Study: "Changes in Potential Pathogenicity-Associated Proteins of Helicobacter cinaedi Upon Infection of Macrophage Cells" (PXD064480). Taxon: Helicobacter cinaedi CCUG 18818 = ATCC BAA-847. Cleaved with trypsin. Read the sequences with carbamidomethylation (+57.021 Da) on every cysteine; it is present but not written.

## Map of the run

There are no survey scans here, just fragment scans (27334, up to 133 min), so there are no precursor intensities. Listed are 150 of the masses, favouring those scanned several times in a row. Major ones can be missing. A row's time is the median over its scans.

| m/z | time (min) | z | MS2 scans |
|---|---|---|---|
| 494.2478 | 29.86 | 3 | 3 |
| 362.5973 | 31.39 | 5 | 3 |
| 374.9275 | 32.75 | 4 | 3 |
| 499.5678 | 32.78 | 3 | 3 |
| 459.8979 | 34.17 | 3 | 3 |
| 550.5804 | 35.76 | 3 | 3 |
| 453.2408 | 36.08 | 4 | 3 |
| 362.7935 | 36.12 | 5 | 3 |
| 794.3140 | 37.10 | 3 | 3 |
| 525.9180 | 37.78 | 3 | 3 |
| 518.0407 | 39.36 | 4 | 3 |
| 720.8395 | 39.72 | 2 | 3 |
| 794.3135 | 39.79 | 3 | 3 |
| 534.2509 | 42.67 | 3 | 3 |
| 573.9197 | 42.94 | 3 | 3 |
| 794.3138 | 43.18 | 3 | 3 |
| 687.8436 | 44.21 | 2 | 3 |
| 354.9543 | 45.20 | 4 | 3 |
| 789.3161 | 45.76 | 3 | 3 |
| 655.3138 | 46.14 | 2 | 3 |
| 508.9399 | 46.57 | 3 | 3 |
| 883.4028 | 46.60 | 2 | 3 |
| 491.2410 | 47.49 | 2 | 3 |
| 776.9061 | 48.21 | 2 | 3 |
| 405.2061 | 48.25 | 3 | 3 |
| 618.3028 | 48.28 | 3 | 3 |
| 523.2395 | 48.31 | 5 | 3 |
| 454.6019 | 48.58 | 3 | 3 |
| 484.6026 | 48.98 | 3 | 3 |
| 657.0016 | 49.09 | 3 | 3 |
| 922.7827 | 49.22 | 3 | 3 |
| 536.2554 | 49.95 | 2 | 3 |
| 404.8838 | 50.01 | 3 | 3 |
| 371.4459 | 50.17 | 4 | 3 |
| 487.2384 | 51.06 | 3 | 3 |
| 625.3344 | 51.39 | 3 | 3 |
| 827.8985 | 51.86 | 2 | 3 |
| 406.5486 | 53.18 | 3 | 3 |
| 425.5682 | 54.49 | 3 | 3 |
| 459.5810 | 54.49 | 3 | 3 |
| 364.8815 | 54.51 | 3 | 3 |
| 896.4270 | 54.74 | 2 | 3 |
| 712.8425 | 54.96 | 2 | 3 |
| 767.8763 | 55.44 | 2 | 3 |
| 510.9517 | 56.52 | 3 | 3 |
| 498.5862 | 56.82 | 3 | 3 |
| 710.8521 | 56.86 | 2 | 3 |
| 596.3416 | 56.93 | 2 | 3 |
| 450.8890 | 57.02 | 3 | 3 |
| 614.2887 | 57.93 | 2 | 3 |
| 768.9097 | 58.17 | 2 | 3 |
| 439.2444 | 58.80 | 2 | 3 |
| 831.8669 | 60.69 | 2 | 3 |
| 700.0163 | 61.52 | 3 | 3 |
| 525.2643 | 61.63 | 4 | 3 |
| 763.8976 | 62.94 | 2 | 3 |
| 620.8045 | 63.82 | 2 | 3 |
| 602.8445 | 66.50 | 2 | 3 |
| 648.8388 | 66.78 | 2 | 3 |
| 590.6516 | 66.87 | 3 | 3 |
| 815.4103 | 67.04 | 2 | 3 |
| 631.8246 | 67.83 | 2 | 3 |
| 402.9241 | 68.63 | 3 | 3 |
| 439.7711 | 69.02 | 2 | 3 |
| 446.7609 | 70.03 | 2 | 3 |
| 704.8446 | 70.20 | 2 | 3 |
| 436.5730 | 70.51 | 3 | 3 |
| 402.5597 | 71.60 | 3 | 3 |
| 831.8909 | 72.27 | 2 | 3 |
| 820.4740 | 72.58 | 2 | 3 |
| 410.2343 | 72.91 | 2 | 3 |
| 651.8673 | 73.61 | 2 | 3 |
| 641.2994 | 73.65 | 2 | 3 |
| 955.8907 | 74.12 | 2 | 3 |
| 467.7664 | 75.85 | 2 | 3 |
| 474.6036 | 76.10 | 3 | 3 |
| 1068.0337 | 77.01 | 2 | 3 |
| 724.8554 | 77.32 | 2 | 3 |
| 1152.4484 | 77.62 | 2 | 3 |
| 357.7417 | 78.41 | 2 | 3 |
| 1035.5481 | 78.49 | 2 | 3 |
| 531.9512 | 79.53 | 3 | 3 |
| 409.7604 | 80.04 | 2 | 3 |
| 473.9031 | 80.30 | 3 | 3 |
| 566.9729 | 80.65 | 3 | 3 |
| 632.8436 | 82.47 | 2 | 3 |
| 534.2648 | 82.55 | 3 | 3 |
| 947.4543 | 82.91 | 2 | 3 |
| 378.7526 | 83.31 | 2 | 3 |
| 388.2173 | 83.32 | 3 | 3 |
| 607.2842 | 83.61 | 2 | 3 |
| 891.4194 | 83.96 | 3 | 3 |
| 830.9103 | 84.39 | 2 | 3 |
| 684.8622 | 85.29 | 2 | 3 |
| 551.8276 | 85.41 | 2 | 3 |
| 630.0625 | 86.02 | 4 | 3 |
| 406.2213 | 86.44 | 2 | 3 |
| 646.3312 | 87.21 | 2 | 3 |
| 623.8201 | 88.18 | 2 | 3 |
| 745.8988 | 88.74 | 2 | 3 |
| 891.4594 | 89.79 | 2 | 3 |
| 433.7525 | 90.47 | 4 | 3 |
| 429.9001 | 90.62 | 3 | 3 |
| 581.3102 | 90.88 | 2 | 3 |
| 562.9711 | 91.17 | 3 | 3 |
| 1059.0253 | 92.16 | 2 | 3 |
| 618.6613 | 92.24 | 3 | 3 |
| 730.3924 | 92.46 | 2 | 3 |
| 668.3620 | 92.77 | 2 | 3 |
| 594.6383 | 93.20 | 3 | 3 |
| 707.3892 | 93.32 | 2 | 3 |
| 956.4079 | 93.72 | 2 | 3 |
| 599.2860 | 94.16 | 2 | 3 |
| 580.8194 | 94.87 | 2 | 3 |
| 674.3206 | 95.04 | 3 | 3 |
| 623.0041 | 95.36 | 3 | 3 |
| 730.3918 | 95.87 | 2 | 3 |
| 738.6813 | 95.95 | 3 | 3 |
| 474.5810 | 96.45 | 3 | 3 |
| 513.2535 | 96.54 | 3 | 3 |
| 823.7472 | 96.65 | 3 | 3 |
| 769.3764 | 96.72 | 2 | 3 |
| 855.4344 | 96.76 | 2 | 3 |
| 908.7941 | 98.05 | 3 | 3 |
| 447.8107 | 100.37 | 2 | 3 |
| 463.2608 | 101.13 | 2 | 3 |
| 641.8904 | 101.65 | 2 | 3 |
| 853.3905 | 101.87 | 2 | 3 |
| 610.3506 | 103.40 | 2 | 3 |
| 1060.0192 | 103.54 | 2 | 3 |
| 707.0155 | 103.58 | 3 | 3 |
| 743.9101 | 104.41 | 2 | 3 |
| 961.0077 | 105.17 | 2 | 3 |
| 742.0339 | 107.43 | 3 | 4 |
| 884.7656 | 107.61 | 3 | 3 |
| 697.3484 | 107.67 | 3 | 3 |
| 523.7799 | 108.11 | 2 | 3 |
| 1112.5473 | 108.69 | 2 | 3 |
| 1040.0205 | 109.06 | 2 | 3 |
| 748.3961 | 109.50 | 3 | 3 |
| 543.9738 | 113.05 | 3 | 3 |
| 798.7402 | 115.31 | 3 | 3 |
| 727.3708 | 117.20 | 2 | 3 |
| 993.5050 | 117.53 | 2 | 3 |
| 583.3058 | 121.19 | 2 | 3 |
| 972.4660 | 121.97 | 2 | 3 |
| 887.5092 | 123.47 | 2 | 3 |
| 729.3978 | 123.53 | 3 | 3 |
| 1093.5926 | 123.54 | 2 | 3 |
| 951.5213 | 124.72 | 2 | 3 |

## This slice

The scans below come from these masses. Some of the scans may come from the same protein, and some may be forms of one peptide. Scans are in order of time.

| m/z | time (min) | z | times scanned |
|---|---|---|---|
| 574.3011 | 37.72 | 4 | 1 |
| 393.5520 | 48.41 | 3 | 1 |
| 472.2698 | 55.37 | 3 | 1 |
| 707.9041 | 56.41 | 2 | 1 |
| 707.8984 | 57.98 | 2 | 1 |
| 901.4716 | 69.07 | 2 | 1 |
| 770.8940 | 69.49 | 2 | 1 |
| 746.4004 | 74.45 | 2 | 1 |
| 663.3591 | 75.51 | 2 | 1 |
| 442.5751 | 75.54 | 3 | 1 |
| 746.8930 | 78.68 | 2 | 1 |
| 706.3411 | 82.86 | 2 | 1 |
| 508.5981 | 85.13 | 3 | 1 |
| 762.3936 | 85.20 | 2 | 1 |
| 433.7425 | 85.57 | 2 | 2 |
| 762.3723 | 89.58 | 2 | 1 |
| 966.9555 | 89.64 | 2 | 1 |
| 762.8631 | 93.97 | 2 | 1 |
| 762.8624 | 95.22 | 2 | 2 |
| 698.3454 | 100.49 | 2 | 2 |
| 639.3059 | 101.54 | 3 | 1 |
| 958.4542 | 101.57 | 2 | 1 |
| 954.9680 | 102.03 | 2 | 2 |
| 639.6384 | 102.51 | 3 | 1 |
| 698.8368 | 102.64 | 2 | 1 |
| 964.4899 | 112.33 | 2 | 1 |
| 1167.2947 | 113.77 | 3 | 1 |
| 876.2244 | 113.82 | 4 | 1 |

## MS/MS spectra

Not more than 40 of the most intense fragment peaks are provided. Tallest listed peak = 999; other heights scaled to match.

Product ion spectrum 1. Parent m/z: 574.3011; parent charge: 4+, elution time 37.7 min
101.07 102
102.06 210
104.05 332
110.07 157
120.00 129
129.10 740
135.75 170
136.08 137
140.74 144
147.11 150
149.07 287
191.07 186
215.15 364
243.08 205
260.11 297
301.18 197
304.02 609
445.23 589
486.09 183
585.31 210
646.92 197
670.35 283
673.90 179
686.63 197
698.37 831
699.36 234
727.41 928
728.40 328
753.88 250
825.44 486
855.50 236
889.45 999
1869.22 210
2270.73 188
Best hit: no confident match

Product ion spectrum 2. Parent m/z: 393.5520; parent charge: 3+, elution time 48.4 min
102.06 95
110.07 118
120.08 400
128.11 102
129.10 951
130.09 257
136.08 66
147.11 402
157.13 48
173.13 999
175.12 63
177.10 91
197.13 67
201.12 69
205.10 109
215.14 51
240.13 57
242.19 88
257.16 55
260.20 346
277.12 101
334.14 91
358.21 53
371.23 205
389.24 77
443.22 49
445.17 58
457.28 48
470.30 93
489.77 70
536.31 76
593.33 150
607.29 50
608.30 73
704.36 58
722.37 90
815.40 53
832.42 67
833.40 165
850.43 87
Best hit: SIKQEGFELK, 99%
Protein: Biotin carboxyl carrier protein of acetyl-CoA carboxylase (accB, A0ABN0B7Y9)
Peaks accounted for:
102.06 95 E immonium
110.07 118 ?
120.08 400 F immonium
128.11 102 ?
129.10 951 y1-H2O
130.09 257 y1-NH3
136.08 66 ?
147.11 402 y1
157.13 48 ?
173.13 999 a2
175.12 63 ?
177.10 91 internal-GF-CO
197.13 67 ?
201.12 69 b2
205.10 109 internal-GF
215.14 51 ?
240.13 57 ?
242.19 88 y2-H2O
257.16 55 internal-KQ
260.20 346 y2
277.12 101 internal-FE
334.14 91 internal-EGF
358.21 53 ?
371.23 205 y3-H2O
389.24 77 y3
443.22 49 internal-KQEG
445.17 58 ?
457.28 48 b4
470.30 93 ?
489.77 70 y8^2+
536.31 76 y4
593.33 150 y5
607.29 50 ?
608.30 73 ?
704.36 58 y6-H2O
722.37 90 y6
815.40 53 ?
832.42 67 y7-H2O
833.40 165 y7-NH3
850.43 87 y7

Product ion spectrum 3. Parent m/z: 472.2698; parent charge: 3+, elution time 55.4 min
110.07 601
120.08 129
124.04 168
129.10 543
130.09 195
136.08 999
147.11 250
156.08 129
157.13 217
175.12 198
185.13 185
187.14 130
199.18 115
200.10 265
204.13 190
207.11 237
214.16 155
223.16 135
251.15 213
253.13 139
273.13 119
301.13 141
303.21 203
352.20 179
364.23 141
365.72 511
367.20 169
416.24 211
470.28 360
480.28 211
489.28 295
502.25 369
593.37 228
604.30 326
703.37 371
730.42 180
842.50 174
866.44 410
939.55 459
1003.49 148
Best hit: IALIHYVDGEKR at M+1, 90%
Protein: Large ribosomal subunit protein uL2 (rplB, A0AAI8MLP8)
Peaks accounted for:
110.07 601 H immonium
120.08 129 ?
124.04 168 ?
129.10 543 ?
130.09 195 ?
136.08 999 Y immonium
147.11 250 ?
156.08 129 ?
157.13 217 a2
175.12 198 y1
185.13 185 b2
187.14 130 ?
199.18 115 ?
200.10 265 ?
204.13 190 ?
207.11 237 ?
214.16 155 ?
223.16 135 internal-IH-CO
251.15 213 internal-IH
253.13 139 ?
273.13 119 internal-HY-CO
301.13 141 internal-HY
303.21 203 y2
352.20 179 ?
364.23 141 internal-LIH
365.72 511 ?
367.20 169 ?
416.24 211 ?
470.28 360 ?
480.28 211 ?
489.28 295 y4
502.25 369 y8^2+
593.37 228 ?
604.30 326 y5
703.37 371 y6
730.42 180 ?
842.50 174 ?
866.44 410 y7
939.55 459 ?
1003.49 148 y8

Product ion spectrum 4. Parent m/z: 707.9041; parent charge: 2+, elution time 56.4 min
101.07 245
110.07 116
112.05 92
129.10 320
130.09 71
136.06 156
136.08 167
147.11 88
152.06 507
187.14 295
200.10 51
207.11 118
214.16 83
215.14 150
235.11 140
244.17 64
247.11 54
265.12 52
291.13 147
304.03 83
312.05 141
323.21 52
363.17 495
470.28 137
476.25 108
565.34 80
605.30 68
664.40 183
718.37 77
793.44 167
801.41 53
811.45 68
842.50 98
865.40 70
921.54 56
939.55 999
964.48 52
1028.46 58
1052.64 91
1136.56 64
Best hit: YAQIPPKELVEK, 90%
Protein: ATP-dependent protease subunit HslV (hslV, A0AAI8MLQ4)
Peaks accounted for:
101.07 245 Q immonium
110.07 116 ?
112.05 92 ?
129.10 320 y1-H2O
130.09 71 y1-NH3
136.06 156 ?
136.08 167 Y immonium
147.11 88 y1
152.06 507 ?
187.14 295 ?
200.10 51 internal-AQ
207.11 118 a2
214.16 83 ?
215.14 150 ?
235.11 140 b2
244.17 64 ?
247.11 54 ?
265.12 52 ?
291.13 147 ?
304.03 83 ?
312.05 141 ?
323.21 52 internal-PPK
363.17 495 b3
470.28 137 y8^2+
476.25 108 b4
565.34 80 ?
605.30 68 ?
664.40 183 internal-PPKELV
718.37 77 ?
793.44 167 ?
801.41 53 ?
811.45 68 ?
842.50 98 y7
865.40 70 ?
921.54 56 y8-H2O
939.55 999 y8
964.48 52 ?
1028.46 58 ?
1052.64 91 y9
1136.56 64 ?

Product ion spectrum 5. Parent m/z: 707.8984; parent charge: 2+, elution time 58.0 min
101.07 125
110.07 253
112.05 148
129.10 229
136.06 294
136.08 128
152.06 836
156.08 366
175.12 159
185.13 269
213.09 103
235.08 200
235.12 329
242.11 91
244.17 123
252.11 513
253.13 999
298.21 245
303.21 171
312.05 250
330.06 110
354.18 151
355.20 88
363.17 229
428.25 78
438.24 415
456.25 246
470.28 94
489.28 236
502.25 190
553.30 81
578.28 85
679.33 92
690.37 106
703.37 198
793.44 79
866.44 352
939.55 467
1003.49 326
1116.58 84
Best hit: IALIHYVDGEKR at M+1, 90%
Protein: Large ribosomal subunit protein uL2 (rplB, A0AAI8MLP8)
Peaks accounted for:
101.07 125 ?
110.07 253 H immonium
112.05 148 ?
129.10 229 ?
136.06 294 ?
136.08 128 Y immonium
152.06 836 ?
156.08 366 ?
175.12 159 y1
185.13 269 b2
213.09 103 ?
235.08 200 ?
235.12 329 ?
242.11 91 ?
244.17 123 ?
252.11 513 ?
253.13 999 ?
298.21 245 b3
303.21 171 y2
312.05 250 ?
330.06 110 ?
354.18 151 ?
355.20 88 ?
363.17 229 ?
428.25 78 ?
438.24 415 ?
456.25 246 ?
470.28 94 ?
489.28 236 y4
502.25 190 y8^2+
553.30 81 ?
578.28 85 ?
679.33 92 ?
690.37 106 ?
703.37 198 y6
793.44 79 ?
866.44 352 y7
939.55 467 ?
1003.49 326 y8
1116.58 84 y9

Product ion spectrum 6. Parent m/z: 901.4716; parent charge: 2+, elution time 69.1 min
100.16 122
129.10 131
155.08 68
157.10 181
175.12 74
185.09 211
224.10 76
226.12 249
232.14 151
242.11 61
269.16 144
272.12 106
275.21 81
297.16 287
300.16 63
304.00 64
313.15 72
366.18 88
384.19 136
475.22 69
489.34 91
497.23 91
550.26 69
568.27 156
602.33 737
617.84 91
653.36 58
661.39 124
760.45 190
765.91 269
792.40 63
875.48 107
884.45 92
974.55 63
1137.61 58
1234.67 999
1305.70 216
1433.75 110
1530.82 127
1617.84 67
Best hit: SPSPGAAPYVDVGDTIKK, 99%
Protein: Biotin carboxyl carrier protein of acetyl-CoA carboxylase (accB, A0ABN0B7Y9)
Peaks accounted for:
100.16 122 ?
129.10 131 y1-H2O
155.08 68 internal-PG
157.10 181 a2
175.12 74 ?
185.09 211 b2
224.10 76 internal-SPG-H2O
226.12 249 internal-PGA
232.14 151 ?
242.11 61 internal-SPG
269.16 144 ?
272.12 106 b3
275.21 81 y2
297.16 287 internal-PGAA
300.16 63 ?
304.00 64 ?
313.15 72 internal-SPGA
366.18 88 ?
384.19 136 ?
475.22 69 internal-PYVD
489.34 91 y4
497.23 91 b6
550.26 69 b7-H2O
568.27 156 b7
602.33 737 ?
617.84 91 y11^2+
653.36 58 y12^2+
661.39 124 y6
760.45 190 y7
765.91 269 y15^2+
792.40 63 ?
875.48 107 y8
884.45 92 ?
974.55 63 y9
1137.61 58 y10
1234.67 999 y11
1305.70 216 y12
1433.75 110 y14
1530.82 127 y15
1617.84 67 y16

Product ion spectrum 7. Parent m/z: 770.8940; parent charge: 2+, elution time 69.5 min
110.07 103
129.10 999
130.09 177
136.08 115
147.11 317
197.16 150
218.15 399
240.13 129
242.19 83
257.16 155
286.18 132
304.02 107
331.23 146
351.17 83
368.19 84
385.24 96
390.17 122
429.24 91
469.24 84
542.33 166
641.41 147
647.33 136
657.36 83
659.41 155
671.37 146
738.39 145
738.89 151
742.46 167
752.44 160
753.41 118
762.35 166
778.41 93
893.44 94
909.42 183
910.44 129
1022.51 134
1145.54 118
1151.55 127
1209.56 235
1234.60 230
Best hit: KIM[Oxidation]ELFDNSDIAK at M+1, 99%
Protein: Biotin carboxyl carrier protein of acetyl-CoA carboxylase (accB, A0ABN0B7Y9)
Peaks accounted for:
110.07 103 ?
129.10 999 y1-H2O
130.09 177 y1-NH3
136.08 115 ?
147.11 317 y1
197.16 150 ?
218.15 399 y2
240.13 129 ?
242.19 83 b2
257.16 155 ?
286.18 132 ?
304.02 107 ?
331.23 146 y3
351.17 83 ?
368.19 84 ?
385.24 96 ?
390.17 122 ?
429.24 91 ?
469.24 84 ?
542.33 166 ?
641.41 147 ?
647.33 136 y6
657.36 83 ?
659.41 155 ?
671.37 146 ?
738.39 145 p-CH4SO^2+
738.89 151 p-CH4SO^2+ isotope
742.46 167 ?
752.44 160 ?
753.41 118 ?
762.35 166 y7
778.41 93 b6
893.44 94 b7
909.42 183 y8
910.44 129 ?
1022.51 134 y9
1145.54 118 b10-CH4SO
1151.55 127 y10
1209.56 235 b10
1234.60 230 y11-CH4SO

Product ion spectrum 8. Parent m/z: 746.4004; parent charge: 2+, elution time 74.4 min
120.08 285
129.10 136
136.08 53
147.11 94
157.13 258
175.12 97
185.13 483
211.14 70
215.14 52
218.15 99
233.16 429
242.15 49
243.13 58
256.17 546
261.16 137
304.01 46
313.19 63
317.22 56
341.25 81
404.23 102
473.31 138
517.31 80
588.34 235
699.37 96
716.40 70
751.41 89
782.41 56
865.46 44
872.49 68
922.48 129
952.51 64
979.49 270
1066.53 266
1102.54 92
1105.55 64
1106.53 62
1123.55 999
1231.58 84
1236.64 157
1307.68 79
Best hit: IAAIGSGGNYALSAAR, 99%
Protein: ATP-dependent protease subunit HslV (hslV, A0AAI8MLQ4)
Peaks accounted for:
120.08 285 ?
129.10 136 ?
136.08 53 Y immonium
147.11 94 ?
157.13 258 a2
175.12 97 y1
185.13 483 b2
211.14 70 ?
215.14 52 ?
218.15 99 ?
233.16 429 ?
242.15 49 internal-AIG
243.13 58 ?
256.17 546 b3
261.16 137 ?
304.01 46 ?
313.19 63 internal-AAIG
317.22 56 ?
341.25 81 ?
404.23 102 y4
473.31 138 ?
517.31 80 y5
588.34 235 ?
699.37 96 ?
716.40 70 ?
751.41 89 y7
782.41 56 ?
865.46 44 y8
872.49 68 ?
922.48 129 y9
952.51 64 ?
979.49 270 y10
1066.53 266 y11
1102.54 92 ?
1105.55 64 ?
1106.53 62 y12-NH3
1123.55 999 y12
1231.58 84 ?
1236.64 157 y13
1307.68 79 y14

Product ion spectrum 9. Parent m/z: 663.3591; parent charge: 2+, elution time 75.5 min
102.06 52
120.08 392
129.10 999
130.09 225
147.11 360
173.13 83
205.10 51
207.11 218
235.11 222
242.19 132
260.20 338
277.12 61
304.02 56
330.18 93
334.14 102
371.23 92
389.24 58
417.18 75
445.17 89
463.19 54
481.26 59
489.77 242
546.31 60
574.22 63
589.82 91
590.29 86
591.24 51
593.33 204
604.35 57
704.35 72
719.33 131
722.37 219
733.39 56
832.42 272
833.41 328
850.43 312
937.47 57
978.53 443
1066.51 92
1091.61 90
Against scan 2, the neutral mass is about 147.07 Da heavier. Recurring here: scan 2's y1, y2, y3, y5, y6, y7 and y8^2+. Shifted by that mass: scan 2's b4 to 604.35 (b5 here).
Best hit: FSIKQEGFELK, 99%
Protein: Biotin carboxyl carrier protein of acetyl-CoA carboxylase (accB, A0ABN0B7Y9)
Peaks accounted for:
102.06 52 E immonium
120.08 392 F immonium
129.10 999 y1-H2O
130.09 225 y1-NH3
147.11 360 y1
173.13 83 ?
205.10 51 internal-GF
207.11 218 a2
235.11 222 b2
242.19 132 y2-H2O
260.20 338 y2
277.12 61 internal-FE
304.02 56 ?
330.18 93 b3-H2O
334.14 102 internal-EGF
371.23 92 y3-H2O
389.24 58 y3
417.18 75 ?
445.17 89 ?
463.19 54 internal-EGFE
481.26 59 y8-NH3^2+
489.77 242 y8^2+
546.31 60 y9^2+
574.22 63 ?
589.82 91 y10^2+
590.29 86 ?
591.24 51 ?
593.33 204 y5
604.35 57 b5
704.35 72 ?
719.33 131 ?
722.37 219 y6
733.39 56 b6
832.42 272 y7-H2O
833.41 328 y7-NH3
850.43 312 y7
937.47 57 b8
978.53 443 y8
1066.51 92 b9
1091.61 90 y9

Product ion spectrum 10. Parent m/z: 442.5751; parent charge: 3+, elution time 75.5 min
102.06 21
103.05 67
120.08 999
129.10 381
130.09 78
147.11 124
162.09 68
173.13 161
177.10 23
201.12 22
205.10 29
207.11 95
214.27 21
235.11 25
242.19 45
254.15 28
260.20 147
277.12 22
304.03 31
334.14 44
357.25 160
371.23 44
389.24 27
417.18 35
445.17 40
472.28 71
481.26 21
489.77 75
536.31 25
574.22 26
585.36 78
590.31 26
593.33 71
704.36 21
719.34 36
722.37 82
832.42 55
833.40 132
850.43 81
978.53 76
Same neutral mass as scan 9, in a different charge state and at about the same time. Recurring here: scan 9's y1, y2, y3, y5, y6, y7, y8 and y8^2+.
Best hit: FSIKQEGFELK, 99%
Protein: Biotin carboxyl carrier protein of acetyl-CoA carboxylase (accB, A0ABN0B7Y9)
Peaks accounted for:
102.06 21 E immonium
103.05 67 ?
120.08 999 F immonium
129.10 381 y1-H2O
130.09 78 y1-NH3
147.11 124 y1
162.09 68 ?
173.13 161 internal-SI-CO
177.10 23 internal-GF-CO
201.12 22 internal-SI
205.10 29 internal-GF
207.11 95 a2
214.27 21 ?
235.11 25 b2
242.19 45 y2-H2O
254.15 28 ?
260.20 147 y2
277.12 22 internal-FE
304.03 31 ?
334.14 44 internal-EGF
357.25 160 ?
371.23 44 y3-H2O
389.24 27 y3
417.18 35 ?
445.17 40 ?
472.28 71 ?
481.26 21 y8-NH3^2+
489.77 75 y8^2+
536.31 25 y4
574.22 26 ?
585.36 78 ?
590.31 26 b10^2+
593.33 71 y5
704.36 21 y6-H2O
719.34 36 ?
722.37 82 y6
832.42 55 y7-H2O
833.40 132 y7-NH3
850.43 81 y7
978.53 76 y8

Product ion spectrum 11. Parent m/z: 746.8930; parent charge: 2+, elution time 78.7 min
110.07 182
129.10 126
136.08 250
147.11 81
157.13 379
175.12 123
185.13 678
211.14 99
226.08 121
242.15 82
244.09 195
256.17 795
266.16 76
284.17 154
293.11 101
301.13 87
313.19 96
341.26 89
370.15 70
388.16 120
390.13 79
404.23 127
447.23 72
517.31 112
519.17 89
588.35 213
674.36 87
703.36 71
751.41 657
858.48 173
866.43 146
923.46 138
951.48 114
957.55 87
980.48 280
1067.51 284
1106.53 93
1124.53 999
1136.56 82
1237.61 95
Relative to scan 8, this peptide measures about 0.99 Da heavier. Recurring here: scan 8's b2, b3, y1, y4, y5 and y7. Shifted by that mass: that scan's y8 to 866.43, y9 to 923.46, y10 to 980.48, y11 to 1067.51, y12 to 1124.53.
Best hit: IAAIGSGGN[Deamidated]YALSAAR, 99%
Protein: ATP-dependent protease subunit HslV (hslV, A0AAI8MLQ4)
Peaks accounted for:
110.07 182 ?
129.10 126 ?
136.08 250 Y immonium
147.11 81 ?
157.13 379 a2
175.12 123 y1
185.13 678 b2
211.14 99 ?
226.08 121 ?
242.15 82 internal-AIG
244.09 195 ?
256.17 795 b3
266.16 76 ?
284.17 154 ?
293.11 101 ?
301.13 87 ?
313.19 96 internal-AAIG
341.26 89 ?
370.15 70 ?
388.16 120 ?
390.13 79 ?
404.23 127 y4
447.23 72 ?
517.31 112 y5
519.17 89 ?
588.35 213 y6
674.36 87 ?
703.36 71 ?
751.41 657 y7
858.48 173 ?
866.43 146 y8
923.46 138 y9
951.48 114 ?
957.55 87 ?
980.48 280 y10
1067.51 284 y11
1106.53 93 y12-H2O
1124.53 999 y12
1136.56 82 ?
1237.61 95 y13

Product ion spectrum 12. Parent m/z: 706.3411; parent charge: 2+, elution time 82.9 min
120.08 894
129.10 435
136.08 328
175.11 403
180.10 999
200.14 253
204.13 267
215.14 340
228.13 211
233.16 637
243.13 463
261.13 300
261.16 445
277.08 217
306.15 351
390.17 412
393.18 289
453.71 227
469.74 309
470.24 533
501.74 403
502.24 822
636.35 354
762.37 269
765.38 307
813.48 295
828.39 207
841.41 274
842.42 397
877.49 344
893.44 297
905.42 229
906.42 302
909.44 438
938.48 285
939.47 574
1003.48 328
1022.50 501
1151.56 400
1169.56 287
Best hit: IM[Oxidation]ELFDNSDIAK, 90%
Protein: Biotin carboxyl carrier protein of acetyl-CoA carboxylase (accB, A0ABN0B7Y9)
Peaks accounted for:
120.08 894 F immonium
129.10 435 y1-H2O
136.08 328 ?
175.11 403 ?
180.10 999 ?
200.14 253 y2-H2O
204.13 267 ?
215.14 340 ?
228.13 211 ?
233.16 637 ?
243.13 463 ?
261.13 300 b2
261.16 445 ?
277.08 217 ?
306.15 351 ?
390.17 412 b3
393.18 289 ?
453.71 227 ?
469.74 309 ?
470.24 533 ?
501.74 403 ?
502.24 822 ?
636.35 354 ?
762.37 269 y7
765.38 307 ?
813.48 295 ?
828.39 207 ?
841.41 274 ?
842.42 397 ?
877.49 344 ?
893.44 297 ?
905.42 229 ?
906.42 302 ?
909.44 438 y8
938.48 285 ?
939.47 574 ?
1003.48 328 ?
1022.50 501 y9
1151.56 400 y10
1169.56 287 ?

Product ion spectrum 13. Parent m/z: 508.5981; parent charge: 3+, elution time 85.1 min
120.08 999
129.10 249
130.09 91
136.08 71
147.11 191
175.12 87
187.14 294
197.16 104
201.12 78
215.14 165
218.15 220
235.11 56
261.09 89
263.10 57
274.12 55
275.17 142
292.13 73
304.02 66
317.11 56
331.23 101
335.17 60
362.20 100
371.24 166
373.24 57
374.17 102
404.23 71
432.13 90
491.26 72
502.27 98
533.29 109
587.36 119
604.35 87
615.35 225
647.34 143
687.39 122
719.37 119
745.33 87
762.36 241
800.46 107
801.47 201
Best hit: KIMELFDNSDIAK, 99%
Protein: Biotin carboxyl carrier protein of acetyl-CoA carboxylase (accB, A0ABN0B7Y9)
Peaks accounted for:
120.08 999 F immonium
129.10 249 y1-H2O
130.09 91 y1-NH3
136.08 71 ?
147.11 191 y1
175.12 87 ?
187.14 294 ?
197.16 104 ?
201.12 78 y2-NH3
215.14 165 ?
218.15 220 y2
235.11 56 internal-FD-CO
261.09 89 internal-ME
263.10 57 internal-FD
274.12 55 ?
275.17 142 ?
292.13 73 ?
304.02 66 ?
317.11 56 internal-DNS
331.23 101 y3
335.17 60 ?
362.20 100 ?
371.24 166 ?
373.24 57 ?
374.17 102 internal-IME
404.23 71 ?
432.13 90 internal-DNSD
491.26 72 ?
502.27 98 b4
533.29 109 y5
587.36 119 a5
604.35 87 ?
615.35 225 b5
647.34 143 y6
687.39 122 ?
719.37 119 ?
745.33 87 y7-NH3
762.36 241 y7
800.46 107 ?
801.47 201 ?

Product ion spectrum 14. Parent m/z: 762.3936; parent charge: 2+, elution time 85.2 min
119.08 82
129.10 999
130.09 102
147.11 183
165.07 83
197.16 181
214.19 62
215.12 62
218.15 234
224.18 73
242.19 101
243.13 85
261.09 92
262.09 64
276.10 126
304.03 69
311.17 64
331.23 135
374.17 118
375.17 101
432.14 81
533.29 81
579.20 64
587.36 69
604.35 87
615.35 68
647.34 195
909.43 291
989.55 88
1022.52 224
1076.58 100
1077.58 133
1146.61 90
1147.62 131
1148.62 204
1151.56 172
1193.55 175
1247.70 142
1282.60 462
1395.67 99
The same neutral mass as scan 13, in a different charge state and at about the same time. The peaks in common include that scan's b5, y1, y2, y3, y5 and y6.
Best hit: KIMELFDNSDIAK, 99%
Protein: Biotin carboxyl carrier protein of acetyl-CoA carboxylase (accB, A0ABN0B7Y9)
Peaks accounted for:
119.08 82 ?
129.10 999 y1-H2O
130.09 102 y1-NH3
147.11 183 y1
165.07 83 ?
197.16 181 ?
214.19 62 a2
215.12 62 ?
218.15 234 y2
224.18 73 b2-H2O
242.19 101 b2
243.13 85 internal-EL
261.09 92 internal-ME
262.09 64 ?
276.10 126 ?
304.03 69 ?
311.17 64 ?
331.23 135 y3
374.17 118 internal-IME
375.17 101 ?
432.14 81 internal-DNSD
533.29 81 y5
579.20 64 ?
587.36 69 a5
604.35 87 ?
615.35 68 b5
647.34 195 y6
909.43 291 y8
989.55 88 ?
1022.52 224 y9
1076.58 100 ?
1077.58 133 ?
1146.61 90 ?
1147.62 131 ?
1148.62 204 ?
1151.56 172 y10
1193.55 175 b10
1247.70 142 ?
1282.60 462 y11
1395.67 99 y12

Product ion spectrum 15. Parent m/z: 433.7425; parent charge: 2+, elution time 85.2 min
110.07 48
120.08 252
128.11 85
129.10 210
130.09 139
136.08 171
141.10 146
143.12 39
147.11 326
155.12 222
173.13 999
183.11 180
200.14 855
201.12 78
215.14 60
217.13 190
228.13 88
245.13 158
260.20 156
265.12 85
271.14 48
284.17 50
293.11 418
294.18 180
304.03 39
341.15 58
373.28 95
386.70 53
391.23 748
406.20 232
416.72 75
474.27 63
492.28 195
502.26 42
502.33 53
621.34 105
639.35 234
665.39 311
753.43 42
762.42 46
Best hit: NIFTPFK, 99%
Protein: Methyltransferase domain protein (HCCG_01102, A0ABN0BAK4)
Peaks accounted for:
110.07 48 ?
120.08 252 F immonium
128.11 85 ?
129.10 210 y1-H2O
130.09 139 y1-NH3
136.08 171 ?
141.10 146 ?
143.12 39 ?
147.11 326 y1
155.12 222 ?
173.13 999 ?
183.11 180 ?
200.14 855 a2
201.12 78 ?
215.14 60 ?
217.13 190 internal-PF-CO
228.13 88 b2
245.13 158 internal-PF
260.20 156 ?
265.12 85 ?
271.14 48 ?
284.17 50 ?
293.11 418 ?
294.18 180 y2
304.03 39 ?
341.15 58 ?
373.28 95 ?
386.70 53 ?
391.23 748 y3
406.20 232 ?
416.72 75 ?
474.27 63 y4-H2O
492.28 195 y4
502.26 42 ?
502.33 53 ?
621.34 105 y5-H2O
639.35 234 y5
665.39 311 ?
753.43 42 ?
762.42 46 ?

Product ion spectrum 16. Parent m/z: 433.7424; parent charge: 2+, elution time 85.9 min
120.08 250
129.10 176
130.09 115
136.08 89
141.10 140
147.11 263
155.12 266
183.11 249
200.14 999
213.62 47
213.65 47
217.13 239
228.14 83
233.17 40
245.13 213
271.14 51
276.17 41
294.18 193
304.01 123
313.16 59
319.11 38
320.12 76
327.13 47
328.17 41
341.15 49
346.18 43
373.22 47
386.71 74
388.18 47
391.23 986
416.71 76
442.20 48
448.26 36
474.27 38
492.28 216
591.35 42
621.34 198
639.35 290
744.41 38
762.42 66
The same precursor as scan 15. The peaks in common include scan 15's b2, y1, y2, y3, y4 and y5.
Best hit: NIFTPFK, 99%
Protein: Methyltransferase domain protein (HCCG_01102, A0ABN0BAK4)
Peaks accounted for:
120.08 250 F immonium
129.10 176 y1-H2O
130.09 115 y1-NH3
136.08 89 ?
141.10 140 ?
147.11 263 y1
155.12 266 ?
183.11 249 ?
200.14 999 a2
213.62 47 ?
213.65 47 ?
217.13 239 internal-PF-CO
228.14 83 b2
233.17 40 ?
245.13 213 internal-PF
271.14 51 ?
276.17 41 y2-H2O
294.18 193 y2
304.01 123 ?
313.16 59 ?
319.11 38 ?
320.12 76 ?
327.13 47 ?
328.17 41 internal-FTP-H2O
341.15 49 ?
346.18 43 internal-FTP
373.22 47 y3-H2O
386.71 74 ?
388.18 47 ?
391.23 986 y3
416.71 76 ?
442.20 48 ?
448.26 36 ?
474.27 38 y4-H2O
492.28 216 y4
591.35 42 ?
621.34 198 y5-H2O
639.35 290 y5
744.41 38 ?
762.42 66 ?

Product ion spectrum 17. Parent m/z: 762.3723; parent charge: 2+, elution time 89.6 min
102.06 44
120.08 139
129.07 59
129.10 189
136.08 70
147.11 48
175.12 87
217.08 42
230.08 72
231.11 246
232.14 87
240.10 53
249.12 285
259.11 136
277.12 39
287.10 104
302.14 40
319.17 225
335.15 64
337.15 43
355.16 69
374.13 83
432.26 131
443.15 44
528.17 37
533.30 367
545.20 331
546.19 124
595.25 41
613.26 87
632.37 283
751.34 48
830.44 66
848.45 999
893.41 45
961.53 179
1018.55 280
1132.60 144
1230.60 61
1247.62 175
Best hit: EFDNGLSEVTLSGR, 99%
Protein: Methyltransferase domain protein (HCCG_01102, A0ABN0BAK4)
Peaks accounted for:
102.06 44 a1
120.08 139 F immonium
129.07 59 ?
129.10 189 ?
136.08 70 ?
147.11 48 ?
175.12 87 y1
217.08 42 internal-SE
230.08 72 internal-DN
231.11 246 ?
232.14 87 y2
240.10 53 ?
249.12 285 a2
259.11 136 b2-H2O
277.12 39 b2
287.10 104 internal-DNG
302.14 40 y3-NH3
319.17 225 y3
335.15 64 ?
337.15 43 ?
355.16 69 ?
374.13 83 b3-H2O
432.26 131 y4
443.15 44 ?
528.17 37 ?
533.30 367 y5
545.20 331 b5-H2O
546.19 124 ?
595.25 41 ?
613.26 87 ?
632.37 283 y6
751.34 48 ?
830.44 66 y8-H2O
848.45 999 y8
893.41 45 ?
961.53 179 y9
1018.55 280 y10
1132.60 144 y11
1230.60 61 y12-NH3
1247.62 175 y12

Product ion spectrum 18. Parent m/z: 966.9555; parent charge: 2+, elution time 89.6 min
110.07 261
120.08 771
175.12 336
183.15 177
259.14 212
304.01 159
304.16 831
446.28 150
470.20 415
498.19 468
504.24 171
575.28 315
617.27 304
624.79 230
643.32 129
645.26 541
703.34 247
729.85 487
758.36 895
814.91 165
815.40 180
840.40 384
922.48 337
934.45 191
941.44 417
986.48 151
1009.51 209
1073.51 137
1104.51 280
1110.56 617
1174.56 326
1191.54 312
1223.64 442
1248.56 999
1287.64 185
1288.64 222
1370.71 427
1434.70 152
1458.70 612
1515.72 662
Best hit: DTSGHFITSPM[Oxidation]VGTFYR at M+1, 99%
Protein: Biotin carboxyl carrier protein of acetyl-CoA carboxylase (accB, A0ABN0B7Y9)
Peaks accounted for:
110.07 261 H immonium
120.08 771 F immonium
175.12 336 y1
183.15 177 ?
259.14 212 ?
304.01 159 ?
304.16 831 ?
446.28 150 ?
470.20 415 a5
498.19 468 b5
504.24 171 ?
575.28 315 ?
617.27 304 a6
624.79 230 ?
643.32 129 y5
645.26 541 b6
703.34 247 ?
729.85 487 ?
758.36 895 ?
814.91 165 ?
815.40 180 ?
840.40 384 ?
922.48 337 y8-CH4SO
934.45 191 p-CH4SO^2+
941.44 417 ?
986.48 151 y8
1009.51 209 y9-CH4SO
1073.51 137 y9
1104.51 280 ?
1110.56 617 y10-CH4SO
1174.56 326 y10
1191.54 312 ?
1223.64 442 y11-CH4SO
1248.56 999 ?
1287.64 185 y11
1288.64 222 ?
1370.71 427 y12-CH4SO
1434.70 152 y12
1458.70 612 ?
1515.72 662 ?

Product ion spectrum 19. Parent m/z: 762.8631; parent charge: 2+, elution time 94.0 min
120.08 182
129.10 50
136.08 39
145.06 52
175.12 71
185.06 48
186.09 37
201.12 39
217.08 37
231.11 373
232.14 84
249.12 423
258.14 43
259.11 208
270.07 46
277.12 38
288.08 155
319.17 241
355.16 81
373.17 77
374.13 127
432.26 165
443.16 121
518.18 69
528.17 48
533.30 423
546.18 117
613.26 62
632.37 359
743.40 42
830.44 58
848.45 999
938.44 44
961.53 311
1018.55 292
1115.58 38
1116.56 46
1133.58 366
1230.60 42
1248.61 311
Relative to scan 17, the neutral mass is about 0.98 Da heavier. The peaks in common include that scan's y2, y3, y4, y5, y6, y8, y9 and y10. Shifted by that mass: scan 17's y11 to 1133.58, y12 to 1248.61.
Best hit: EFDN[Deamidated]GLSEVTLSGR, 99%
Protein: Methyltransferase domain protein (HCCG_01102, A0ABN0BAK4)
Peaks accounted for:
120.08 182 F immonium
129.10 50 ?
136.08 39 ?
145.06 52 internal-SG
175.12 71 y1
185.06 48 ?
186.09 37 ?
201.12 39 internal-LS
217.08 37 internal-SE
231.11 373 ?
232.14 84 y2
249.12 423 a2
258.14 43 internal-GLS
259.11 208 b2-H2O
270.07 46 ?
277.12 38 b2
288.08 155 internal-DN[Deamidated]G
319.17 241 y3
355.16 81 ?
373.17 77 internal-N[Deamidated]GLS
374.13 127 b3-H2O
432.26 165 y4
443.16 121 ?
518.18 69 ?
528.17 48 ?
533.30 423 y5
546.18 117 b5-H2O
613.26 62 ?
632.37 359 y6
743.40 42 y7-H2O
830.44 58 y8-H2O
848.45 999 y8
938.44 44 ?
961.53 311 y9
1018.55 292 y10
1115.58 38 y11-H2O
1116.56 46 y11-NH3
1133.58 366 y11
1230.60 42 y12-H2O
1248.61 311 y12

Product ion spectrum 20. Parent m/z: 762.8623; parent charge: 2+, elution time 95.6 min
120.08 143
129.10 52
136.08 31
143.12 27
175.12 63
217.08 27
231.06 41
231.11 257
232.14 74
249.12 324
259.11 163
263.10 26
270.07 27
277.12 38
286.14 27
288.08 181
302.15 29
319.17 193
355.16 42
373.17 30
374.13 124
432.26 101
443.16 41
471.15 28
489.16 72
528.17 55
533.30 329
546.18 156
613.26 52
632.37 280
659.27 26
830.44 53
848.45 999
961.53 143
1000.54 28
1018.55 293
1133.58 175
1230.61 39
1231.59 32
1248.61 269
Same precursor as scan 19, but 2 min later. Recurring here: scan 19's y4, y5, y6, y8, y9, y10, y11 and y12.
Best hit: EFDN[Deamidated]GLSEVTLSGR, 99%
Protein: Methyltransferase domain protein (HCCG_01102, A0ABN0BAK4)
Peaks accounted for:
120.08 143 F immonium
129.10 52 ?
136.08 31 ?
143.12 27 ?
175.12 63 y1
217.08 27 internal-SE
231.06 41 internal-DN[Deamidated]
231.11 257 ?
232.14 74 y2
249.12 324 a2
259.11 163 b2-H2O
263.10 26 internal-FD
270.07 27 ?
277.12 38 b2
286.14 27 internal-N[Deamidated]GL
288.08 181 internal-DN[Deamidated]G
302.15 29 y3-NH3
319.17 193 y3
355.16 42 ?
373.17 30 internal-N[Deamidated]GLS
374.13 124 b3-H2O
432.26 101 y4
443.16 41 ?
471.15 28 ?
489.16 72 b4-H2O
528.17 55 ?
533.30 329 y5
546.18 156 b5-H2O
613.26 52 ?
632.37 280 y6
659.27 26 b6-H2O
830.44 53 y8-H2O
848.45 999 y8
961.53 143 y9
1000.54 28 y10-H2O
1018.55 293 y10
1133.58 175 y11
1230.61 39 ?
1231.59 32 ?
1248.61 269 y12

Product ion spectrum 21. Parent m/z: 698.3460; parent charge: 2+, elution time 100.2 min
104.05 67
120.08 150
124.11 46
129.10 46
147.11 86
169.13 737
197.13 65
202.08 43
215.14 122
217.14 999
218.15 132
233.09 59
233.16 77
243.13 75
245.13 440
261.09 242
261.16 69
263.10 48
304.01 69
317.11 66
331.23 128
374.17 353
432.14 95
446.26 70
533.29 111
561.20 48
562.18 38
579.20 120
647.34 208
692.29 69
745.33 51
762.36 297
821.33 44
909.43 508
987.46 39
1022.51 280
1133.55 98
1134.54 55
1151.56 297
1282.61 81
Relative to scan 12, this peptide measures about 15.99 Da lighter. Shared peaks include scan 12's y7, y8, y9 and y10. Shifted by that mass: that scan's b2 to 245.13, b3 to 374.17.
Best hit: IMELFDNSDIAK, 99%
Protein: Biotin carboxyl carrier protein of acetyl-CoA carboxylase (accB, A0ABN0B7Y9)
Peaks accounted for:
104.05 67 M immonium
120.08 150 F immonium
124.11 46 ?
129.10 46 y1-H2O
147.11 86 y1
169.13 737 ?
197.13 65 ?
202.08 43 internal-NS
215.14 122 internal-EL-CO
217.14 999 a2
218.15 132 y2
233.09 59 internal-ME-CO
233.16 77 internal-LF-CO
243.13 75 internal-EL
245.13 440 b2
261.09 242 internal-ME
261.16 69 internal-LF
263.10 48 internal-FD
304.01 69 ?
317.11 66 internal-DNS
331.23 128 y3
374.17 353 b3
432.14 95 internal-DNSD
446.26 70 y4
533.29 111 y5
561.20 48 ?
562.18 38 ?
579.20 120 ?
647.34 208 y6
692.29 69 ?
745.33 51 y7-NH3
762.36 297 y7
821.33 44 ?
909.43 508 y8
987.46 39 ?
1022.51 280 y9
1133.55 98 y10-H2O
1134.54 55 y10-NH3
1151.56 297 y10
1282.61 81 y11

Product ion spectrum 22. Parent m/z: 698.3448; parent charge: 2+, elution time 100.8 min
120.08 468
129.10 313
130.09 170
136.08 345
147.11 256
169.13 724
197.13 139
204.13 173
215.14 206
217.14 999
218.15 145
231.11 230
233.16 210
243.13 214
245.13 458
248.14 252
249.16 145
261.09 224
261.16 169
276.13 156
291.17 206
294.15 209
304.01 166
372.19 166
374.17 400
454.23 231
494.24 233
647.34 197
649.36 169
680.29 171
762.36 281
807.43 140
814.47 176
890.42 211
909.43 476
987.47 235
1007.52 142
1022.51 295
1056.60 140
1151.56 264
Same precursor as scan 21. Recurring here: scan 21's b2, b3, y1, y2, y7, y8, y9 and y10.
Best hit: IMELFDNSDIAK, 99%
Protein: Biotin carboxyl carrier protein of acetyl-CoA carboxylase (accB, A0ABN0B7Y9)
Peaks accounted for:
120.08 468 F immonium
129.10 313 y1-H2O
130.09 170 y1-NH3
136.08 345 ?
147.11 256 y1
169.13 724 ?
197.13 139 ?
204.13 173 ?
215.14 206 internal-EL-CO
217.14 999 a2
218.15 145 y2
231.11 230 ?
233.16 210 internal-LF-CO
243.13 214 internal-EL
245.13 458 b2
248.14 252 ?
249.16 145 ?
261.09 224 internal-ME
261.16 169 internal-LF
276.13 156 ?
291.17 206 ?
294.15 209 ?
304.01 166 ?
372.19 166 ?
374.17 400 b3
454.23 231 ?
494.24 233 ?
647.34 197 ?
649.36 169 ?
680.29 171 ?
762.36 281 y7
807.43 140 ?
814.47 176 ?
890.42 211 ?
909.43 476 y8
987.47 235 ?
1007.52 142 ?
1022.51 295 y9
1056.60 140 ?
1151.56 264 y10

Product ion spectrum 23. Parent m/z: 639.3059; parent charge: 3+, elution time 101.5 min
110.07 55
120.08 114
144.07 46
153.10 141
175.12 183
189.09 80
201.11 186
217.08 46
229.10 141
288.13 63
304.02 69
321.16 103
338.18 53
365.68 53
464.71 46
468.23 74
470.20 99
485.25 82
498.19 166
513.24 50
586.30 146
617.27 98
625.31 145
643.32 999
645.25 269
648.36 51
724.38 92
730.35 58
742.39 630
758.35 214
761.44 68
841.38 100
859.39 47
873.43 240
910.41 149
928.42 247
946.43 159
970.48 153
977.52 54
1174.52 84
Best hit: DTSGHFITSPMVGTFYR, 99%
Protein: Biotin carboxyl carrier protein of acetyl-CoA carboxylase (accB, A0ABN0B7Y9)
Peaks accounted for:
110.07 55 H immonium
120.08 114 F immonium
144.07 46 ?
153.10 141 ?
175.12 183 y1
189.09 80 a2
201.11 186 internal-PM-CO
217.08 46 b2
229.10 141 internal-PM
288.13 63 ?
304.02 69 ?
321.16 103 y2-NH3
338.18 53 y2
365.68 53 ?
464.71 46 b9-H2O^2+
468.23 74 y3-NH3
470.20 99 a5
485.25 82 y3
498.19 166 b5
513.24 50 b10-H2O^2+
586.30 146 y4
617.27 98 ?
625.31 145 y5-H2O
643.32 999 y5
645.25 269 ?
648.36 51 ?
724.38 92 y6-H2O
730.35 58 a7
742.39 630 y6
758.35 214 b7
761.44 68 ?
841.38 100 b8-H2O
859.39 47 b8
873.43 240 y7
910.41 149 ?
928.42 247 b9-H2O
946.43 159 b9
970.48 153 y8
977.52 54 ?
1174.52 84 b11

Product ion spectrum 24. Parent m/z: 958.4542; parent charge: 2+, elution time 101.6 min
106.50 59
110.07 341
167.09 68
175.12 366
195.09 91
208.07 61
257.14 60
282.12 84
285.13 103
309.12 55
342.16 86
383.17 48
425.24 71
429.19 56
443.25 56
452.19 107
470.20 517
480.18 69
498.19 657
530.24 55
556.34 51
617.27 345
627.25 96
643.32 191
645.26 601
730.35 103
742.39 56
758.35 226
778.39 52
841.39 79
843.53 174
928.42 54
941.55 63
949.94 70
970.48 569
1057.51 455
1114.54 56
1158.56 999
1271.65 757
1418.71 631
Same neutral mass as scan 23, at another charge and at about the same time. Recurring here: that scan's b5, b7, y1, y5, y6 and y8.
Best hit: DTSGHFITSPMVGTFYR, 99%
Protein: Biotin carboxyl carrier protein of acetyl-CoA carboxylase (accB, A0ABN0B7Y9)
Peaks accounted for:
106.50 59 ?
110.07 341 H immonium
167.09 68 internal-GH-CO
175.12 366 y1
195.09 91 internal-GH
208.07 61 ?
257.14 60 internal-HF-CO
282.12 84 internal-SGH
285.13 103 internal-HF
309.12 55 ?
342.16 86 internal-GHF
383.17 48 internal-TSGH
425.24 71 ?
429.19 56 internal-SGHF
443.25 56 ?
452.19 107 ?
470.20 517 a5
480.18 69 b5-H2O
498.19 657 b5
530.24 55 ?
556.34 51 ?
617.27 345 a6
627.25 96 b6-H2O
643.32 191 y5
645.26 601 b6
730.35 103 ?
742.39 56 y6
758.35 226 b7
778.39 52 y13^2+
841.39 79 b8-H2O
843.53 174 ?
928.42 54 b9-H2O
941.55 63 ?
949.94 70 p-NH3^2+
970.48 569 y8
1057.51 455 y9
1114.54 56 ?
1158.56 999 y10
1271.65 757 y11
1418.71 631 y12

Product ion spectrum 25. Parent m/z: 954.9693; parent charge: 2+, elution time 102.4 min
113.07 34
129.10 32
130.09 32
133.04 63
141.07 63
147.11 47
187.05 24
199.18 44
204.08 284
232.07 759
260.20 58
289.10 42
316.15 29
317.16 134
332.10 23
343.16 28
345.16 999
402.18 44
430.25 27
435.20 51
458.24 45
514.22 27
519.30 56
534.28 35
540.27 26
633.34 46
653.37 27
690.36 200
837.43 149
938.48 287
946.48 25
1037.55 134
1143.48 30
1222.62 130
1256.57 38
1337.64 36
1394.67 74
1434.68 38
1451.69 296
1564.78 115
Best hit: CAIIGGDGQVTFGNCVLK, 99%
Protein: ATP-dependent protease subunit HslV (hslV, A0AAI8MLQ4)
Peaks accounted for:
113.07 34 ?
129.10 32 y1-H2O
130.09 32 y1-NH3
133.04 63 a1
141.07 63 ?
147.11 47 y1
187.05 24 ?
199.18 44 ?
204.08 284 a2
232.07 759 b2
260.20 58 y2
289.10 42 ?
316.15 29 ?
317.16 134 a3
332.10 23 internal-GNC
343.16 28 internal-IGGD
345.16 999 b3
402.18 44 ?
430.25 27 a4
435.20 51 ?
458.24 45 b4
514.22 27 ?
519.30 56 y4
534.28 35 ?
540.27 26 ?
633.34 46 y5
653.37 27 ?
690.36 200 y6
837.43 149 y7
938.48 287 y8
946.48 25 ?
1037.55 134 y9
1143.48 30 ?
1222.62 130 y11
1256.57 38 ?
1337.64 36 y12
1394.67 74 y13
1434.68 38 y14-NH3
1451.69 296 y14
1564.78 115 y15

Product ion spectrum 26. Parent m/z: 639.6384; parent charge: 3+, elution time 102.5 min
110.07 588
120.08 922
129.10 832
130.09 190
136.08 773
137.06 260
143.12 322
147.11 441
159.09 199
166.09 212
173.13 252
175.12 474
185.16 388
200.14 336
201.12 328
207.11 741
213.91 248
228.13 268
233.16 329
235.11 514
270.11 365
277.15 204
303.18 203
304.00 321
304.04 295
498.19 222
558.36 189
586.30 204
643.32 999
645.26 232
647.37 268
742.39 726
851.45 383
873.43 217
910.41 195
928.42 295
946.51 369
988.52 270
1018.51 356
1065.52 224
Best hit: DTSGHFITSPMVGTFYR at M+1, 90%
Protein: Biotin carboxyl carrier protein of acetyl-CoA carboxylase (accB, A0ABN0B7Y9)
Peaks accounted for:
110.07 588 H immonium
120.08 922 F immonium
129.10 832 ?
130.09 190 ?
136.08 773 Y immonium
137.06 260 ?
143.12 322 ?
147.11 441 ?
159.09 199 ?
166.09 212 ?
173.13 252 ?
175.12 474 y1
185.16 388 ?
200.14 336 ?
201.12 328 ?
207.11 741 ?
213.91 248 ?
228.13 268 ?
233.16 329 ?
235.11 514 ?
270.11 365 ?
277.15 204 ?
303.18 203 ?
304.00 321 ?
304.04 295 ?
498.19 222 b5
558.36 189 ?
586.30 204 y4
643.32 999 y5
645.26 232 b6
647.37 268 ?
742.39 726 y6
851.45 383 ?
873.43 217 y7
910.41 195 ?
928.42 295 b9-H2O
946.51 369 ?
988.52 270 ?
1018.51 356 ?
1065.52 224 ?

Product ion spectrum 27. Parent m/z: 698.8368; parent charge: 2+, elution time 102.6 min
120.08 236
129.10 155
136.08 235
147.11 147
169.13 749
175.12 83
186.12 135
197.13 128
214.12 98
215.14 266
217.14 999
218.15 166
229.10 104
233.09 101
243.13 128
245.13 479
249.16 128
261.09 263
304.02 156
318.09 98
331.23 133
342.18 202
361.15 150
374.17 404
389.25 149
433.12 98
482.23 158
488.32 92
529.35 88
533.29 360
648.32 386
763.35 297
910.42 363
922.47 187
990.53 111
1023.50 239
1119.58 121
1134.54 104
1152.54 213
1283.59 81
Against scan 21, the neutral mass is about 0.98 Da heavier. Shared peaks include scan 21's b2, b3, y1, y2, y3 and y5. Shifted by that mass: scan 21's y6 to 648.32, y7 to 763.35, y8 to 910.42, y9 to 1023.50, y10 to 1152.54.
Best hit: IMELFDN[Deamidated]SDIAK, 99%
Protein: Biotin carboxyl carrier protein of acetyl-CoA carboxylase (accB, A0ABN0B7Y9)
Peaks accounted for:
120.08 236 F immonium
129.10 155 y1-H2O
136.08 235 ?
147.11 147 y1
169.13 749 ?
175.12 83 ?
186.12 135 ?
197.13 128 ?
214.12 98 ?
215.14 266 internal-EL-CO
217.14 999 a2
218.15 166 y2
229.10 104 ?
233.09 101 internal-ME-CO
243.13 128 internal-EL
245.13 479 b2
249.16 128 ?
261.09 263 internal-ME
304.02 156 ?
318.09 98 internal-DN[Deamidated]S
331.23 133 y3
342.18 202 ?
361.15 150 ?
374.17 404 b3
389.25 149 ?
433.12 98 internal-DN[Deamidated]SD
482.23 158 ?
488.32 92 ?
529.35 88 ?
533.29 360 y5
648.32 386 y6
763.35 297 y7
910.42 363 y8
922.47 187 ?
990.53 111 ?
1023.50 239 y9
1119.58 121 ?
1134.54 104 y10-H2O
1152.54 213 y10
1283.59 81 y11

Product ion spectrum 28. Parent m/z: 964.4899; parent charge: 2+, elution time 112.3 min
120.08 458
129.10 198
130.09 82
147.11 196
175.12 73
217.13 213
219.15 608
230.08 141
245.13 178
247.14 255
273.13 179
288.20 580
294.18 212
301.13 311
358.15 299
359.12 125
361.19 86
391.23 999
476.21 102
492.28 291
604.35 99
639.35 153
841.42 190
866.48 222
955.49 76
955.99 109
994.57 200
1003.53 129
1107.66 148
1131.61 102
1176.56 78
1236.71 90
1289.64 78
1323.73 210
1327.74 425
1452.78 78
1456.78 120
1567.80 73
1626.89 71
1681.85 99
Against scan 15, this peptide measures about 1061.49 Da heavier. The peaks in common include scan 15's y1, y2, y3, y4 and y5. Moved by the same mass: scan 15's b2 to 1289.64 (b11 here).
Best hit: FVNDESELKNIFTPFK, 99%
Protein: Methyltransferase domain protein (HCCG_01102, A0ABN0BAK4)
Peaks accounted for:
120.08 458 F immonium
129.10 198 y1-H2O
130.09 82 y1-NH3
147.11 196 y1
175.12 73 ?
217.13 213 internal-PF-CO
219.15 608 a2
230.08 141 internal-ND
245.13 178 internal-PF
247.14 255 b2
273.13 179 ?
288.20 580 ?
294.18 212 y2
301.13 311 ?
358.15 299 ?
359.12 125 ?
361.19 86 b3
391.23 999 y3
476.21 102 b4
492.28 291 y4
604.35 99 ?
639.35 153 y5
841.42 190 y14^2+
866.48 222 y7
955.49 76 p-H2O^2+
955.99 109 p-H2O^2+ isotope
994.57 200 y8
1003.53 129 ?
1107.66 148 y9
1131.61 102 ?
1176.56 78 b10
1236.71 90 y10
1289.64 78 b11
1323.73 210 y11
1327.74 425 ?
1452.78 78 y12
1456.78 120 ?
1567.80 73 y13
1626.89 71 ?
1681.85 99 y14
Probably co-isolated: NWGIEPVKNIELMDIR, charge 2, m/z 964.01; its peaks: y1 175.12, y2 288.20, b2 301.13, b3 358.15, y8 1003.53, y9 1131.61, y11 1327.74, y12 1456.78, y14 1626.89

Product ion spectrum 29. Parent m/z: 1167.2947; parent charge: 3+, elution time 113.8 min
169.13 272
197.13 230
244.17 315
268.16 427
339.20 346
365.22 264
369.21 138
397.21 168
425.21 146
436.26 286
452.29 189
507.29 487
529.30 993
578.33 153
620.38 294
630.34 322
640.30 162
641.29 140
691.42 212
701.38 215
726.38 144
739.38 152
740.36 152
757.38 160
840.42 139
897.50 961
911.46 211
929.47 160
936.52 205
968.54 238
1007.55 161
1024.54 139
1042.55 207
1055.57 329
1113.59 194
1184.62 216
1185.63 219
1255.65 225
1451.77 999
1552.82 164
Best hit: ANASVSGAVTAIAPAPVAAISQTPVAESAPVATPSTPK, 90%
Protein: Biotin carboxyl carrier protein of acetyl-CoA carboxylase (accB, A0ABN0B7Y9)
Peaks accounted for:
169.13 272 internal-PV-CO
197.13 230 internal-PV
244.17 315 y2
268.16 427 internal-APV
339.20 346 internal-APVA
365.22 264 internal-PAPV
369.21 138 internal-TPVA
397.21 168 internal-PVAE
425.21 146 b5-H2O
436.26 286 internal-PAPVA
452.29 189 internal-PVAAI
507.29 487 internal-PAPVAA
529.30 993 y5
578.33 153 ?
620.38 294 ?
630.34 322 y6
640.30 162 b8-H2O
641.29 140 b8-NH3
691.42 212 ?
701.38 215 y7
726.38 144 y15^2+
739.38 152 b9-H2O
740.36 152 ?
757.38 160 b9
840.42 139 b10-H2O
897.50 961 y9
911.46 211 b11-H2O
929.47 160 b11
936.52 205 ?
968.54 238 y10
1007.55 161 ?
1024.54 139 b12-H2O
1042.55 207 b12
1055.57 329 y11
1113.59 194 b13
1184.62 216 y12
1185.63 219 y25-NH3^2+
1255.65 225 y13
1451.77 999 y15
1552.82 164 y16

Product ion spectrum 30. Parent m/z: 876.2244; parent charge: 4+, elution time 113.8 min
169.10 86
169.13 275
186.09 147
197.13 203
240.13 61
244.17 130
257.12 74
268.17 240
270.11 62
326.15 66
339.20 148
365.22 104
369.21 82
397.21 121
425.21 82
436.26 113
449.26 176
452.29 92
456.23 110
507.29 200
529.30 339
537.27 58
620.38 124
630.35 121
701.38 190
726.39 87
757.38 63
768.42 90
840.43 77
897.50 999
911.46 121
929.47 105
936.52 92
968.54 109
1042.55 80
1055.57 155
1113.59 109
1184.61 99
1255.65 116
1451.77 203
Best hit: ANASVSGAVTAIAPAPVAAISQTPVAESAPVATPSTPK at M+2, 90%
Protein: Biotin carboxyl carrier protein of acetyl-CoA carboxylase (accB, A0ABN0B7Y9)
Peaks accounted for:
169.10 86 internal-AP
169.13 275 internal-PV-CO
186.09 147 b2
197.13 203 internal-PV
240.13 61 internal-APA
244.17 130 y2
257.12 74 b3
268.17 240 internal-APV
270.11 62 ?
326.15 66 b4-H2O
339.20 148 internal-APVA
365.22 104 internal-PAPV
369.21 82 internal-TPVA
397.21 121 internal-PVAE
425.21 82 b5-H2O
436.26 113 internal-PAPVA
449.26 176 y9^2+
452.29 92 internal-PVAAI
456.23 110 ?
507.29 200 internal-PAPVAA
529.30 339 y5
537.27 58 ?
620.38 124 ?
630.35 121 y6
701.38 190 y7
726.39 87 y15^2+
757.38 63 b9
768.42 90 ?
840.43 77 b10-H2O
897.50 999 y9
911.46 121 b11-H2O
929.47 105 b11
936.52 92 ?
968.54 109 y10
1042.55 80 b12
1055.57 155 y11
1113.59 109 b13
1184.61 99 y12
1255.65 116 y13
1451.77 203 y15

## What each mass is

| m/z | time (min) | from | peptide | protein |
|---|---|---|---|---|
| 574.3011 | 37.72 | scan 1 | unknown | - |
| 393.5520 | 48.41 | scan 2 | SIKQEGFELK | accB |
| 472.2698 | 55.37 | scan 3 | IALIHYVDGEKR at M+1 | rplB |
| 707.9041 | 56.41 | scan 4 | YAQIPPKELVEK | hslV |
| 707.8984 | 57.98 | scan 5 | IALIHYVDGEKR at M+1 | rplB |
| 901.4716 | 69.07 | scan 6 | SPSPGAAPYVDVGDTIKK | accB |
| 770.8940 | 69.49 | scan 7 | KIM[Oxidation]ELFDNSDIAK at M+1 | accB |
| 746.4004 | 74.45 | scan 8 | IAAIGSGGNYALSAAR | hslV |
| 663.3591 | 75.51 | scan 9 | FSIKQEGFELK | accB |
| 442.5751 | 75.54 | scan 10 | FSIKQEGFELK | accB |
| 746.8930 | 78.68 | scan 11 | IAAIGSGGN[Deamidated]YALSAAR | hslV |
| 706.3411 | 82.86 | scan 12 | IM[Oxidation]ELFDNSDIAK | accB |
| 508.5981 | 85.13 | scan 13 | KIMELFDNSDIAK | accB |
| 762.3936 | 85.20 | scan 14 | KIMELFDNSDIAK | accB |
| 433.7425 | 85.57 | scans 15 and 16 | NIFTPFK | Methyltransferase domain protein (A0ABN0BAK4) |
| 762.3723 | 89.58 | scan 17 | EFDNGLSEVTLSGR | Methyltransferase domain protein (A0ABN0BAK4) |
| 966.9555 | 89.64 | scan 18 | DTSGHFITSPM[Oxidation]VGTFYR at M+1 | accB |
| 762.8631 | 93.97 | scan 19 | EFDN[Deamidated]GLSEVTLSGR | Methyltransferase domain protein (A0ABN0BAK4) |
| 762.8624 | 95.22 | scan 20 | EFDN[Deamidated]GLSEVTLSGR | Methyltransferase domain protein (A0ABN0BAK4) |
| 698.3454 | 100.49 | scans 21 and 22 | IMELFDNSDIAK | accB |
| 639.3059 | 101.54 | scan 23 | DTSGHFITSPMVGTFYR | accB |
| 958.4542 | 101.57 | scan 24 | DTSGHFITSPMVGTFYR | accB |
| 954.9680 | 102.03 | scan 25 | CAIIGGDGQVTFGNCVLK | hslV |
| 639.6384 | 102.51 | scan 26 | DTSGHFITSPMVGTFYR at M+1 | accB |
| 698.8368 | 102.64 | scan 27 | IMELFDN[Deamidated]SDIAK | accB |
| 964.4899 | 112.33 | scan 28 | FVNDESELKNIFTPFK | Methyltransferase domain protein (A0ABN0BAK4) |
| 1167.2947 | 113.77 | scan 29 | ANASVSGAVTAIAPAPVAAISQTPVAESAPVATPSTPK | accB |
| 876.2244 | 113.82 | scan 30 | ANASVSGAVTAIAPAPVAAISQTPVAESAPVATPSTPK at M+2 | accB |

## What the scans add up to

- Scans 2, 6, 7, 9, 10, 12, 13, 14, 18, 21, 22, 23, 24, 26, 27, 29 and 30: 7 peptides of Biotin carboxyl carrier protein of acetyl-CoA carboxylase (accB, A0ABN0B7Y9). These scans cover residues 8-31 and 35-107 of its 154 residues.
- Scans 4, 8, 11 and 25: 3 peptides of ATP-dependent protease subunit HslV (hslV, A0AAI8MLQ4). These scans cover residues 19-36, 128-143 and 148-159 of its 180 residues.
- Scans 15, 16, 17, 19, 20 and 28: 3 peptides of Methyltransferase domain protein (HCCG_01102, A0ABN0BAK4). These scans cover residues 218-231 and 240-255 of its 286 residues.